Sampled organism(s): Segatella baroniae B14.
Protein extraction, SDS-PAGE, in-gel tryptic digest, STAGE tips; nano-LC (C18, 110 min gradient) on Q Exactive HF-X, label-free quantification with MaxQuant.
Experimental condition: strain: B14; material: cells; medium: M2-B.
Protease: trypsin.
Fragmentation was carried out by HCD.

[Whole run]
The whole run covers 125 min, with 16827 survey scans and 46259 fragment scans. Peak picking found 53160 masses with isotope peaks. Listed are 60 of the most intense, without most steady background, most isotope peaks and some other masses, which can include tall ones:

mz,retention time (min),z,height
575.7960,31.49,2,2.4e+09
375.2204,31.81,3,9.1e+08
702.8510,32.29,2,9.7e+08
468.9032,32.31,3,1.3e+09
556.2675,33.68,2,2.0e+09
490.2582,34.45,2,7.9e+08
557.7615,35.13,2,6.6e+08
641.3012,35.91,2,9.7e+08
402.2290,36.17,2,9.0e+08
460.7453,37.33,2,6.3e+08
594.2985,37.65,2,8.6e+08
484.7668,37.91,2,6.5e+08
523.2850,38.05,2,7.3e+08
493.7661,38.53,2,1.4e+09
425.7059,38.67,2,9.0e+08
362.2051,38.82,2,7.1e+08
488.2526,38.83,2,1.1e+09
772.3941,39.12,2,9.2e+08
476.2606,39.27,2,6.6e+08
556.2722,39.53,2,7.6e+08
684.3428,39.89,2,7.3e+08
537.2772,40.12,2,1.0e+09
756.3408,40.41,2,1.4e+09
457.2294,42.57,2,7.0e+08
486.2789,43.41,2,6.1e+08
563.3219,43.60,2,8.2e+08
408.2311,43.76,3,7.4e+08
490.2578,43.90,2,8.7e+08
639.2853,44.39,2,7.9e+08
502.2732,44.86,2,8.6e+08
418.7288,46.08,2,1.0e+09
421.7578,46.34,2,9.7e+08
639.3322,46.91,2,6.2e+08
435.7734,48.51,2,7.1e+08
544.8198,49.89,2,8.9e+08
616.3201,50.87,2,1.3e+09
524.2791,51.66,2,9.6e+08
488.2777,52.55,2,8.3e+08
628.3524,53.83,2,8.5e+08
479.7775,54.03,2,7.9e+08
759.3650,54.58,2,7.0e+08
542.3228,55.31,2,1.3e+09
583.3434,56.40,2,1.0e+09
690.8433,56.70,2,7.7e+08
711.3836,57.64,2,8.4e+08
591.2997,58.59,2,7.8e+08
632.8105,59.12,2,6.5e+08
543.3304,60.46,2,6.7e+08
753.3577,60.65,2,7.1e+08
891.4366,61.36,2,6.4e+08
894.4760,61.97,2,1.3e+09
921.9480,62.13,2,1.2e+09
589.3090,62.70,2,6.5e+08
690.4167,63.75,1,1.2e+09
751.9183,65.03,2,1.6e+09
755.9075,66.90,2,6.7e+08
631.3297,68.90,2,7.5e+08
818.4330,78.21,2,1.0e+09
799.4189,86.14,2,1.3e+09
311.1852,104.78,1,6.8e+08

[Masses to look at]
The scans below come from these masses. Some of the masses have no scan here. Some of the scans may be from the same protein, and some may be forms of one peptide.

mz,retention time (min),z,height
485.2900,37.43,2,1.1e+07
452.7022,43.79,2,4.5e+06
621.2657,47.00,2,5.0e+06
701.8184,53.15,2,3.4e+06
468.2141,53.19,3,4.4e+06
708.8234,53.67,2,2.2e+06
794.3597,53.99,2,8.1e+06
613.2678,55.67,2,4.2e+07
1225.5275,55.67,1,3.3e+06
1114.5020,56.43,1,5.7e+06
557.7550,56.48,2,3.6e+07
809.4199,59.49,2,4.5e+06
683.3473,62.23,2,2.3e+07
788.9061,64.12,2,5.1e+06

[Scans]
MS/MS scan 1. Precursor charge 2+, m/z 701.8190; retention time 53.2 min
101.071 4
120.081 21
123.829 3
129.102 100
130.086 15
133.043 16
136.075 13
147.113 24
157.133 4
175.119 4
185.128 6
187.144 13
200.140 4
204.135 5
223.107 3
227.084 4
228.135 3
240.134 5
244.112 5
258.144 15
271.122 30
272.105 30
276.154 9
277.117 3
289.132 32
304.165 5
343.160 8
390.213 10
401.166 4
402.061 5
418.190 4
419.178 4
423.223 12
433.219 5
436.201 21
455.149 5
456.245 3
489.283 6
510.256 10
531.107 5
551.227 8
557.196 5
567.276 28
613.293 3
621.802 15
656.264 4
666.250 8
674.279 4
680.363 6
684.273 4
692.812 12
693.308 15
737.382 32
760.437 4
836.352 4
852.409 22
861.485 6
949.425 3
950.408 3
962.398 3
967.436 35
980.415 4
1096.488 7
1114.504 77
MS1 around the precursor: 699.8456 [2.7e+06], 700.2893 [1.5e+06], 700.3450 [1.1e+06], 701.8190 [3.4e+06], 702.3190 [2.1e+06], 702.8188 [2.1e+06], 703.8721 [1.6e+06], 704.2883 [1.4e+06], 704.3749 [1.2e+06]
Annotated peaks: 147.113 (y_1), 276.154 (y_2), 423.223 (y_3), 510.256 (y_4), 567.276 (y_5), 680.363 (y_6), 737.382 (y_7), 852.409 (y_8), 967.436 (y_9), 1114.504 (y_10), 621.802 (y_11 2+), 289.132 (b_2), 436.201 (b_3), 551.227 (b_4), 666.250 (b_5), 836.352 (b_7), 980.415 (b_9), 129.102 (y_1-H2O), 130.086 (y_1-NH3), 258.144 (y_2-H2O), 949.425 (y_9-H2O), 950.408 (y_9-NH3), 1096.488 (y_10-H2O), 613.293 (y_11-NH3 2+), 271.122 (b_2-H2O), 272.105 (b_2-NH3), 418.190 (b_3-H2O), 419.178 (b_3-NH3), 962.398 (b_9-H2O), 133.043 (a_1), 692.812 (p-H2O 2+), 693.308 (p-NH3 2+), 228.135 (internal GLG), 277.117 (internal FE), 343.160 (internal DGLG), 401.166 (internal DDGL), 120.081 (imm(F))
Best match: C(cam)KFDDGLGSFEK
Reliability: confident
Likely co-fragmented peptide: IANNETTAVVWGK (2+), giving 185.128 (b_2), 204.135 (y_2), 390.213 (y_3), 489.283 (y_4), 760.437 (y_7), 861.485 (y_8)

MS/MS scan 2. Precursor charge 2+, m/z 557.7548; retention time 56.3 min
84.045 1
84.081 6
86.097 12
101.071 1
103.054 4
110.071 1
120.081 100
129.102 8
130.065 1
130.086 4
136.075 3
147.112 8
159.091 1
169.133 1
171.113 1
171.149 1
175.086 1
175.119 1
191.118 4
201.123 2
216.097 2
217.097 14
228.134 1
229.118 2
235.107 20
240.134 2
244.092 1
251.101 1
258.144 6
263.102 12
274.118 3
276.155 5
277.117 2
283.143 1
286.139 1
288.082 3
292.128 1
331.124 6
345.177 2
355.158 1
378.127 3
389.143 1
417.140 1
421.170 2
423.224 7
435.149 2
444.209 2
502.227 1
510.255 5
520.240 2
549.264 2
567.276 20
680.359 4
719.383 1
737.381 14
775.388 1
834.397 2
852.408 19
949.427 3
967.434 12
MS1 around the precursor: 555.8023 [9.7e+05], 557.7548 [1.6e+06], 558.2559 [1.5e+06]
Compared with scan 1, this peptide measures about 288.13 Da lighter. Recurring here: scan 1's y_2, y_3, y_4, y_5, y_6, y_7, y_8 and y_9. Shifted by that mass: that scan's b_4 to 263.102 (b_2 here), b_5 to 378.127 (b_3 here).
Annotated peaks: 147.112 (y_1), 276.155 (y_2), 423.224 (y_3), 510.255 (y_4), 567.276 (y_5), 680.359 (y_6), 737.381 (y_7), 852.408 (y_8), 967.434 (y_9), 263.102 (b_2), 378.127 (b_3), 435.149 (b_4), 129.102 (y_1-H2O), 130.086 (y_1-NH3), 258.144 (y_2-H2O), 549.264 (y_5-H2O), 834.397 (y_8-H2O), 949.427 (y_9-H2O), 417.140 (b_4-H2O), 235.107 (a_2), 171.113 (internal GL), 228.134 (internal GLG), 274.118 (internal GSF-H2O), 277.117 (internal FE), 286.139 (internal DGL), 288.082 (internal DDG), 292.128 (internal GSF), 421.170 (internal GSFE), 84.045 (imm(E-H2O)), 84.081 (imm(K-NH3)), 86.097 (imm(L/I)), 120.081 (imm(F))
Best match: FDDGLGSFEK
Reliability: confident

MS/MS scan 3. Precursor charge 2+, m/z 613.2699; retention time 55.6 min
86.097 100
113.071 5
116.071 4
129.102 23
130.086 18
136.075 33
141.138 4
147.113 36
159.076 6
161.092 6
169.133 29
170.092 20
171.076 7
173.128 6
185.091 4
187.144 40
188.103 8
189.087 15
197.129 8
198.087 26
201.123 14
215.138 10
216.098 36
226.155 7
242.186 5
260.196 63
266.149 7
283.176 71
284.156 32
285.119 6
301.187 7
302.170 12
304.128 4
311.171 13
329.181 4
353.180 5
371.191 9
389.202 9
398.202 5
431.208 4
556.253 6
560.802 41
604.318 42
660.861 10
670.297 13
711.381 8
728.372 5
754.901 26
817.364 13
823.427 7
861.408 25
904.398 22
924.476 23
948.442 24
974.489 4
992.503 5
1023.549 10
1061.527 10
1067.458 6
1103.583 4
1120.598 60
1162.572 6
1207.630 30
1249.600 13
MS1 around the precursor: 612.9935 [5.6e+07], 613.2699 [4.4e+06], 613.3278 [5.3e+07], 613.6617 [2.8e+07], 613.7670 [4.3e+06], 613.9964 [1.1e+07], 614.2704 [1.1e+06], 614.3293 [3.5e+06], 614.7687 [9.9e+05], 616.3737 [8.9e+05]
Annotated peaks: 556.253 (y_4), 670.297 (y_5), 817.364 (y_6), 904.398 (y_7), 1067.458 (y_8), 159.076 (b_2), 304.128 (b_3-H2O), 136.075 (imm(Y))
Best match: GTYSFNSYMR
Reliability: probable
Likely co-fragmented peptide: GGTISTISPVTYREDIK (3+), giving 147.113 (y_1), 216.098 (b_3), 260.196 (y_2), 329.181 (b_4), 823.427 (y_6), 924.476 (y_7), 1023.549 (y_8), 1120.598 (y_9), 1207.630 (y_10)

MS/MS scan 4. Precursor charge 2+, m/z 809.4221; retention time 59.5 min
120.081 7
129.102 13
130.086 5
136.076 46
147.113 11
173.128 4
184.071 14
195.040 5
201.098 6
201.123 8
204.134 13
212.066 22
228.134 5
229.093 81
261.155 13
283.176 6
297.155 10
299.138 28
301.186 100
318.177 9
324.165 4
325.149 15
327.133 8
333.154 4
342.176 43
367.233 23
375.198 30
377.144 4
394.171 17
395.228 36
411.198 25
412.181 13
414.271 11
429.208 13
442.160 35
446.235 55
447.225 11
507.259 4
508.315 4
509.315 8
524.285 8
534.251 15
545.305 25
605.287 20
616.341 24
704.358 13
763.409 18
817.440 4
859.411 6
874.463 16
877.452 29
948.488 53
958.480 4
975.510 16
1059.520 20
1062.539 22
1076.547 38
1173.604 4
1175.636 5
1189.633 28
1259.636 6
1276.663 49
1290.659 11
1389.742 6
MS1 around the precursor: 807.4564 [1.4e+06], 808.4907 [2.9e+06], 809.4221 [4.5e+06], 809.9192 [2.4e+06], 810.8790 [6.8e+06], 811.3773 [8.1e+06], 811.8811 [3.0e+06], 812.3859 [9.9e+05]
Annotated peaks: 147.113 (y_1), 204.134 (y_2), 261.155 (y_3), 318.177 (y_4), 375.198 (y_5), 446.235 (y_6), 545.305 (y_7), 616.341 (y_8), 763.409 (y_9), 877.452 (y_10), 948.488 (y_11), 1076.547 (y_12), 1189.633 (y_13), 1276.663 (y_14), 1389.742 (y_15), 229.093 (b_2), 342.176 (b_3), 429.208 (b_4), 129.102 (y_1-H2O), 130.086 (y_1-NH3), 1059.520 (y_12-NH3), 1259.636 (y_14-NH3), 212.066 (b_2-NH3), 324.165 (b_3-H2O), 325.149 (b_3-NH3), 411.198 (b_4-H2O), 412.181 (b_4-NH3), 524.285 (b_5-H2O), 201.098 (a_2), 173.128 (internal LS-CO), 201.123 (internal LS), 228.134 (internal NL), 333.154 (internal ANF), 120.081 (imm(F))
Best match: NNLSLQANFAVAGGGGK
Reliability: confident

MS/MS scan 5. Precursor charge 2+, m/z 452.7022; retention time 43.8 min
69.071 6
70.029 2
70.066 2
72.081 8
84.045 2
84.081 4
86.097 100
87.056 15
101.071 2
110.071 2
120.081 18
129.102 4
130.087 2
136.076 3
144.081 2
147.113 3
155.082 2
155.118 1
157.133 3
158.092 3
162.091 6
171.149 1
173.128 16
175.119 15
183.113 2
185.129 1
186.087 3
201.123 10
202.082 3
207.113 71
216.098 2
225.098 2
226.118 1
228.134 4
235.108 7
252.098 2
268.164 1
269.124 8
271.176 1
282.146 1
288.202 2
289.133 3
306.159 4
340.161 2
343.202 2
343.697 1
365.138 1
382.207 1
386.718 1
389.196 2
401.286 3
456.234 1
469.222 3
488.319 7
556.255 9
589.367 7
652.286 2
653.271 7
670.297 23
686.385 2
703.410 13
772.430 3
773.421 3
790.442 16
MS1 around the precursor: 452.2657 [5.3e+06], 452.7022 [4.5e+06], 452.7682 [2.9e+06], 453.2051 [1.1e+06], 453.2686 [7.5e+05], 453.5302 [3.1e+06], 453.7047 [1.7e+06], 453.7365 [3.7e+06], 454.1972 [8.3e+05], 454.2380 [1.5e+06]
Annotated peaks: 175.119 (y_1), 306.159 (y_2), 469.222 (y_3), 556.255 (y_4), 670.297 (y_5), 235.108 (b_2), 158.092 (y_1-NH3), 289.133 (y_2-NH3), 652.286 (y_5-H2O), 653.271 (y_5-NH3), 207.113 (a_2), 87.056 (imm(N)), 120.081 (imm(F)), 136.076 (imm(Y))
Best match: SFNSYMR
Reliability: confident

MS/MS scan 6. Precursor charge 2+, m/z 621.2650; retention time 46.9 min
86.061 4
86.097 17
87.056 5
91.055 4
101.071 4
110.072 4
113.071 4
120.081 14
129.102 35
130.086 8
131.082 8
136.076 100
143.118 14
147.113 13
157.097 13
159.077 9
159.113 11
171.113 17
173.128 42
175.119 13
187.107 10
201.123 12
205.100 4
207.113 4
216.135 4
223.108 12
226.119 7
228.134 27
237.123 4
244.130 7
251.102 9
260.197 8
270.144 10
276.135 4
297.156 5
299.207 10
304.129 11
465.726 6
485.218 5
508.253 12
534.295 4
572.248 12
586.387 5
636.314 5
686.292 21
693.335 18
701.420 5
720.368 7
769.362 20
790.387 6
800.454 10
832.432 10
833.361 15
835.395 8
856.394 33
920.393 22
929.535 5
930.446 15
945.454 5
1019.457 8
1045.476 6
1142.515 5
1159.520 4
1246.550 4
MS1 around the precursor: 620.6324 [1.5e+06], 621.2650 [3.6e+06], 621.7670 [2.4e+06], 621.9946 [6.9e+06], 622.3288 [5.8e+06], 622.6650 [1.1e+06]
Relative to scan 3, the neutral mass is about 15.99 Da heavier. Recurring here: that scan's b_2. Moved by the same mass: that scan's y_4 to 572.248, y_5 to 686.292, y_6 to 833.361.
Annotated peaks: 175.119 (y_1), 485.218 (y_3), 572.248 (y_4), 686.292 (y_5), 833.361 (y_6), 159.077 (b_2), 508.253 (y_4-CH4SO), 769.362 (y_6-CH4SO), 856.394 (y_7-CH4SO), 1019.457 (y_8-CH4SO), 304.129 (b_3-H2O), 131.082 (a_2), 87.056 (imm(N)), 120.081 (imm(F)), 136.076 (imm(Y))
Best match: GTYSFNSYM(ox)R
Reliability: confident

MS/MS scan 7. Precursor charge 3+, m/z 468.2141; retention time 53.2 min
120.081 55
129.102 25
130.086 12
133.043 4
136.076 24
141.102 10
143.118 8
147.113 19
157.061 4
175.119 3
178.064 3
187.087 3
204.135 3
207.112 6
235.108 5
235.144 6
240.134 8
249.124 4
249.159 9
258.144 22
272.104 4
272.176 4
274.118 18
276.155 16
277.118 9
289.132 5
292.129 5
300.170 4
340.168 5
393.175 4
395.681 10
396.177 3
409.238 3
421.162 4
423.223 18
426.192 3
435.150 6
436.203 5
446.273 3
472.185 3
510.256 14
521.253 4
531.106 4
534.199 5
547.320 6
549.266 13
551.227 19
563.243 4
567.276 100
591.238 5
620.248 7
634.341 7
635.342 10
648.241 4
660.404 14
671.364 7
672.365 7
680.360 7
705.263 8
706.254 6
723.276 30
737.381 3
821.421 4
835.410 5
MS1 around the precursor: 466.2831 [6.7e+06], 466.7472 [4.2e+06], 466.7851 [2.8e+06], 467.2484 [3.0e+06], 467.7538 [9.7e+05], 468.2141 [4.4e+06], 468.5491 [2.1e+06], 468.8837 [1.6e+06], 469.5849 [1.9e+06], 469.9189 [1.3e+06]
The same neutral mass as scan 1, in a different charge state and at about the same time. Shared peaks include that scan's b_4, y_1, y_2, y_3, y_4, y_5, y_6 and y_7.
Annotated peaks: 147.113 (y_1), 276.155 (y_2), 423.223 (y_3), 510.256 (y_4), 567.276 (y_5), 680.360 (y_6), 737.381 (y_7), 289.132 (b_2), 436.203 (b_3), 551.227 (b_4), 723.276 (b_6), 129.102 (y_1-H2O), 130.086 (y_1-NH3), 258.144 (y_2-H2O), 549.266 (y_5-H2O), 272.104 (b_2-NH3), 534.199 (b_4-NH3), 648.241 (b_5-H2O), 705.263 (b_6-H2O), 706.254 (b_6-NH3), 620.248 (b_11-NH3 2+), 133.043 (a_1), 207.112 (internal SF-CO), 235.108 (internal SF), 249.124 (internal FE-CO), 274.118 (internal GSF-H2O), 277.118 (internal FE), 292.129 (internal GSF), 435.150 (internal FDDG), 120.081 (imm(F))
Best match: C(cam)KFDDGLGSFEK
Reliability: confident

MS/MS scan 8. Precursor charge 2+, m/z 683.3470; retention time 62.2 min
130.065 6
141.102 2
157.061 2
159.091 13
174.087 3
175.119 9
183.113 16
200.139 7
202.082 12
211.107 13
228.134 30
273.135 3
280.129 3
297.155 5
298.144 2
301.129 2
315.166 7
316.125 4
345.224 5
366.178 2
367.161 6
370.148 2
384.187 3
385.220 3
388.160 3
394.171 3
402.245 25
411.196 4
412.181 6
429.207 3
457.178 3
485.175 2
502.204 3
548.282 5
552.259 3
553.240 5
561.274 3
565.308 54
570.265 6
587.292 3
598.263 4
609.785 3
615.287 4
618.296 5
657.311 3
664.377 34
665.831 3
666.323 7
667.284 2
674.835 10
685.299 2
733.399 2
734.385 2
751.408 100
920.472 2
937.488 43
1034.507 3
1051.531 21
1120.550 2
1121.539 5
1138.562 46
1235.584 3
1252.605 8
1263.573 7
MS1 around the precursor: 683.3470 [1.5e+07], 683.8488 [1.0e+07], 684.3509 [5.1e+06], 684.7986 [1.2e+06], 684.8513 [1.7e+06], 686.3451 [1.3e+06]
Annotated peaks: 175.119 (y_1), 345.224 (y_3), 402.245 (y_4), 565.308 (y_5), 664.377 (y_6), 751.408 (y_7), 937.488 (y_8), 1051.531 (y_9), 1138.562 (y_10), 1252.605 (y_11), 228.134 (b_2), 315.166 (b_3), 429.207 (b_4), 615.287 (b_5), 385.220 (y_4-NH3), 548.282 (y_5-NH3), 733.399 (y_7-H2O), 734.385 (y_7-NH3), 1034.507 (y_9-NH3), 1120.550 (y_10-H2O), 1121.539 (y_10-NH3), 561.274 (y_10-NH3 2+), 1235.584 (y_11-NH3), 618.296 (y_11-NH3 2+), 211.107 (b_2-NH3), 297.155 (b_3-H2O), 411.196 (b_4-H2O), 412.181 (b_4-NH3), 598.263 (b_5-NH3), 685.299 (b_6-NH3), 200.139 (a_2), 587.292 (a_5), 674.835 (p-NH3 2+), 174.087 (internal NS-CO), 202.082 (internal NS), 273.135 (internal NW-CO), 301.129 (internal NW), 316.125 (internal NSN), 370.148 (internal SNW-H2O), 388.160 (internal SNW), 502.204 (internal NSNW), 159.091 (imm(W))
Best match: LNSNWSVYGGLR
Reliability: confident

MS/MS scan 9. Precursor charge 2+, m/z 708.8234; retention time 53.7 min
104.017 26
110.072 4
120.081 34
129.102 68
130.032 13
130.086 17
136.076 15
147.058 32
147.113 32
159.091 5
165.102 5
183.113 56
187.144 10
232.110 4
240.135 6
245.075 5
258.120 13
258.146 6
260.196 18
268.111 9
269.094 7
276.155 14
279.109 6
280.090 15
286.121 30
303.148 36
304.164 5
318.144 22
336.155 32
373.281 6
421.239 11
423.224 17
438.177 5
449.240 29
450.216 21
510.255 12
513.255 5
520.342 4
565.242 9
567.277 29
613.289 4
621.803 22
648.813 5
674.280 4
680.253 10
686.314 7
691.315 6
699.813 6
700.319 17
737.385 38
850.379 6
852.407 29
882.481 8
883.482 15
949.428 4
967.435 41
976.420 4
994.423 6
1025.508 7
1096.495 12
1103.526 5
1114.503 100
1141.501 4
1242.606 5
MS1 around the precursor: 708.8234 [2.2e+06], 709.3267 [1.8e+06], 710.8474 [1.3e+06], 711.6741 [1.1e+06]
Compared with scan 1, the neutral mass is about 14.01 Da heavier. Shared peaks include scan 1's y_3, y_4, y_5, y_7, y_8, y_9, y_10 and y_11 2+. Moved by the same mass: that scan's b_2 to 303.148, b_3 to 450.216, b_4 to 565.242, b_7 to 850.379, b_9 to 994.423.
Annotated peaks: 147.113 (y_1), 276.155 (y_2), 423.224 (y_3), 510.255 (y_4), 567.277 (y_5), 737.385 (y_7), 852.407 (y_8), 967.435 (y_9), 1114.503 (y_10), 1242.606 (y_11), 621.803 (y_11 2+), 303.148 (b_2), 450.216 (b_3), 565.242 (b_4), 850.379 (b_7), 994.423 (b_9), 1141.501 (b_10), 129.102 (y_1-H2O), 130.086 (y_1-NH3), 258.146 (y_2-H2O), 949.428 (y_9-H2O), 1096.495 (y_10-H2O), 613.289 (y_11-NH3 2+), 286.121 (b_2-NH3), 976.420 (b_9-H2O), 147.058 (a_1), 700.319 (p-NH3 2+), 120.081 (imm(F))
Best match: C(pam)KFDDGLGSFEK
Reliability: probable

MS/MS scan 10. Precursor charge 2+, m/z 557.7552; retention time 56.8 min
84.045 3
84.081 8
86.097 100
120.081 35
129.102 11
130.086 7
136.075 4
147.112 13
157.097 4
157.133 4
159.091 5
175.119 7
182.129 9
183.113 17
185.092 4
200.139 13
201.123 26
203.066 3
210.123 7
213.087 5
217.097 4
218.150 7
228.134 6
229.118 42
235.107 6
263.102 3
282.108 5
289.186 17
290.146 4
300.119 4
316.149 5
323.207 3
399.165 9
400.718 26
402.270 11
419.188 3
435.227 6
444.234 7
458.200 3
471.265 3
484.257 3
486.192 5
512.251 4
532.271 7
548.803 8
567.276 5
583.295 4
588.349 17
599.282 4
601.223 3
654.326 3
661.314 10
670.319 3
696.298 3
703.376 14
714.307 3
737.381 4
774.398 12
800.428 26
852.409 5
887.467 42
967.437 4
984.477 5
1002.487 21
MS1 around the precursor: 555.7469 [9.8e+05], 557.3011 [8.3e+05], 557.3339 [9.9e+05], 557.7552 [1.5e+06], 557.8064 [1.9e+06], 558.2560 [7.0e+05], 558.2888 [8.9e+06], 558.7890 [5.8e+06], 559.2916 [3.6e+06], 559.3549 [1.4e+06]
Same precursor as scan 2 and at about the same time. The peaks in common include that scan's b_2, y_1, y_5, y_7, y_8 and y_9.
Annotated peaks: 147.112 (y_1), 567.276 (y_5), 737.381 (y_7), 852.409 (y_8), 967.437 (y_9), 263.102 (b_2), 129.102 (y_1-H2O), 130.086 (y_1-NH3), 235.107 (a_2), 228.134 (internal GLG), 84.045 (imm(E-H2O)), 84.081 (imm(K-NH3)), 86.097 (imm(L/I)), 120.081 (imm(F))
Best match: FDDGLGSFEK
Reliability: confident
Likely co-fragmented peptide: IDSPDWIAAK (2+), giving 218.150 (y_2), 229.118 (b_2), 289.186 (y_3), 316.149 (b_3), 402.270 (y_4), 588.349 (y_5), 703.376 (y_6), 714.307 (b_6), 800.428 (y_7), 1002.487 (y_9)

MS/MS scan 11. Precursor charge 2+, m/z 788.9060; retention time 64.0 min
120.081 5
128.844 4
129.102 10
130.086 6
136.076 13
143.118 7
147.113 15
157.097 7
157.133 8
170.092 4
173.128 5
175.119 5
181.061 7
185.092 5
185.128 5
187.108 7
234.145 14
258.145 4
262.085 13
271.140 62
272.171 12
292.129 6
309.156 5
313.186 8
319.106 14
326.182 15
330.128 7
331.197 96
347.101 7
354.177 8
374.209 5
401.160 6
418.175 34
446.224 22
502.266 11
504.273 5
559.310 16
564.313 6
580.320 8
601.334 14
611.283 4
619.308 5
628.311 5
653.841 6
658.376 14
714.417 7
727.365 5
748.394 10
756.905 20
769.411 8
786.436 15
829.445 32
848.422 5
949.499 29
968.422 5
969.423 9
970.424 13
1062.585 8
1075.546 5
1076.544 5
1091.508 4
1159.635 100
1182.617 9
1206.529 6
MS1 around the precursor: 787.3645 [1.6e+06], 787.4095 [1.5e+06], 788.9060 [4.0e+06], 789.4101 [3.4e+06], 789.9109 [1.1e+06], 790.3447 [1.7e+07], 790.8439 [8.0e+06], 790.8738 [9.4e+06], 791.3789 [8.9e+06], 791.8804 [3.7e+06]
Annotated peaks: 147.113 (y_1), 234.145 (y_2), 331.197 (y_3), 446.224 (y_4), 559.310 (y_5), 658.376 (y_6), 786.436 (y_7), 949.499 (y_8), 1062.585 (y_9), 1159.635 (y_10), 580.320 (y_10 2+), 653.841 (y_11 2+), 157.097 (b_2), 271.140 (b_3), 418.175 (b_4), 628.311 (b_6), 130.086 (y_1-NH3), 313.186 (y_3-H2O), 769.411 (y_7-NH3), 354.177 (b_4-CH4SO), 564.313 (b_6-CH4SO), 611.283 (b_6-NH3), 1182.617 (b_11-CH4SO), 129.102 (a_2), 756.905 (p-CH4SO 2+), 185.092 (internal PS), 262.085 (internal NM(ox)), 292.129 (internal YQ), 319.106 (internal GNM(ox)), 374.209 (internal PLY), 502.266 (internal PLYQ), 601.334 (internal PLYQV), 714.417 (internal PLYQVL), 136.076 (imm(Y))
Best match: VGNM(ox)PLYQVLDPSK
Reliability: confident
Likely co-fragmented peptide: GISLDNEMNVDELK (2+), giving 258.145 (b_3), 848.422 (y_7), 1091.508 (y_9), 1206.529 (y_10)

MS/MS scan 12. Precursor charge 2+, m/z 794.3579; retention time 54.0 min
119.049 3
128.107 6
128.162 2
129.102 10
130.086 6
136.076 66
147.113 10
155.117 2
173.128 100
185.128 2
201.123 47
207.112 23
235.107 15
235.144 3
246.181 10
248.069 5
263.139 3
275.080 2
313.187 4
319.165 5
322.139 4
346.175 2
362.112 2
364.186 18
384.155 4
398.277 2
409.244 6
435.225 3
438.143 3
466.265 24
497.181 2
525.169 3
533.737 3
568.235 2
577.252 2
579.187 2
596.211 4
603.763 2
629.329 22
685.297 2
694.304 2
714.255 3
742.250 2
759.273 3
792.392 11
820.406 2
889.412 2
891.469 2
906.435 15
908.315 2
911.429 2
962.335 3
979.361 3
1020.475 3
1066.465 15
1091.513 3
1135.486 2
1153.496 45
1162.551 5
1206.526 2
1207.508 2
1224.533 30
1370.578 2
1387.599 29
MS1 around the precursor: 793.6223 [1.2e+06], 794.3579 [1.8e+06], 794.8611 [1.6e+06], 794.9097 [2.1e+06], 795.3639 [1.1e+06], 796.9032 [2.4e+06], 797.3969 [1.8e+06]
Annotated peaks: 147.113 (y_1), 246.181 (y_2), 409.244 (y_3), 466.265 (y_4), 629.329 (y_5), 792.392 (y_6), 906.435 (y_7), 1066.465 (y_8), 533.737 (y_8 2+), 1153.496 (y_9), 577.252 (y_9 2+), 1224.533 (y_10), 1387.599 (y_11), 694.304 (y_11 2+), 201.123 (b_2), 364.186 (b_3), 435.225 (b_4), 129.102 (y_1-H2O), 130.086 (y_1-NH3), 889.412 (y_7-NH3), 1135.486 (y_9-H2O), 1206.526 (y_10-H2O), 1207.508 (y_10-NH3), 603.763 (y_10-H2O 2+), 1370.578 (y_11-NH3), 685.297 (y_11-H2O 2+), 346.175 (b_3-H2O), 173.128 (a_2), 207.112 (internal YA-CO), 235.107 (internal YA), 235.144 (internal VY-CO), 248.069 (internal SC(cam)), 263.139 (internal VY), 275.080 (internal C(cam)N), 322.139 (internal YAS), 362.112 (internal SC(cam)N), 384.155 (internal YYG), 438.143 (internal C(cam)NY), 136.076 (imm(Y))
Best match: TVYASC(cam)NYYGYVK
Reliability: confident

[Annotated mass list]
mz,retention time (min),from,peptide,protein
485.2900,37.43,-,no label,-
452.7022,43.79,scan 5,SFNSYMR,Outer membrane protein transport protein (Ompp1/fadl/todx) (D8DU37)
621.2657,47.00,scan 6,GTYSFNSYM(ox)R,Outer membrane protein transport protein (Ompp1/fadl/todx) (D8DU37)
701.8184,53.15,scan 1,C(cam)KFDDGLGSFEK,Outer membrane protein transport protein (Ompp1/fadl/todx) (D8DU37)
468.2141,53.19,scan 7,C(cam)KFDDGLGSFEK,Outer membrane protein transport protein (Ompp1/fadl/todx) (D8DU37)
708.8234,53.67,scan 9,C(pam)KFDDGLGSFEK,Outer membrane protein transport protein (Ompp1/fadl/todx) (D8DU37)
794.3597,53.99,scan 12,TVYASC(cam)NYYGYVK,Outer membrane protein transport protein (Ompp1/fadl/todx) (D8DU37)
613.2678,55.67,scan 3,GTYSFNSYMR,Outer membrane protein transport protein (Ompp1/fadl/todx) (D8DU37)
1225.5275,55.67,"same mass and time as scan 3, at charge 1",GTYSFNSYMR,Outer membrane protein transport protein (Ompp1/fadl/todx) (D8DU37)
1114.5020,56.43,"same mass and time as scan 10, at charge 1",FDDGLGSFEK,Outer membrane protein transport protein (Ompp1/fadl/todx) (D8DU37)
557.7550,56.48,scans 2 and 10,FDDGLGSFEK,Outer membrane protein transport protein (Ompp1/fadl/todx) (D8DU37)
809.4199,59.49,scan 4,NNLSLQANFAVAGGGGK,Outer membrane protein transport protein (Ompp1/fadl/todx) (D8DU37)
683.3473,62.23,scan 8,LNSNWSVYGGLR,Outer membrane protein transport protein (Ompp1/fadl/todx) (D8DU37)
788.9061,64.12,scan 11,VGNM(ox)PLYQVLDPSK,Outer membrane protein transport protein (Ompp1/fadl/todx) (D8DU37)

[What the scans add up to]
- Scans 1, 2, 3, 4, 5, 6, 7, 8, 9, 10, 11 and 12: 8 peptides of Outer membrane protein transport protein (Ompp1/fadl/todx) (PBR_2302, D8DU37, Segatella baroniae). These scans cover residues 117-145, 187-196, 212-236 and 240-253 of its 519 residues.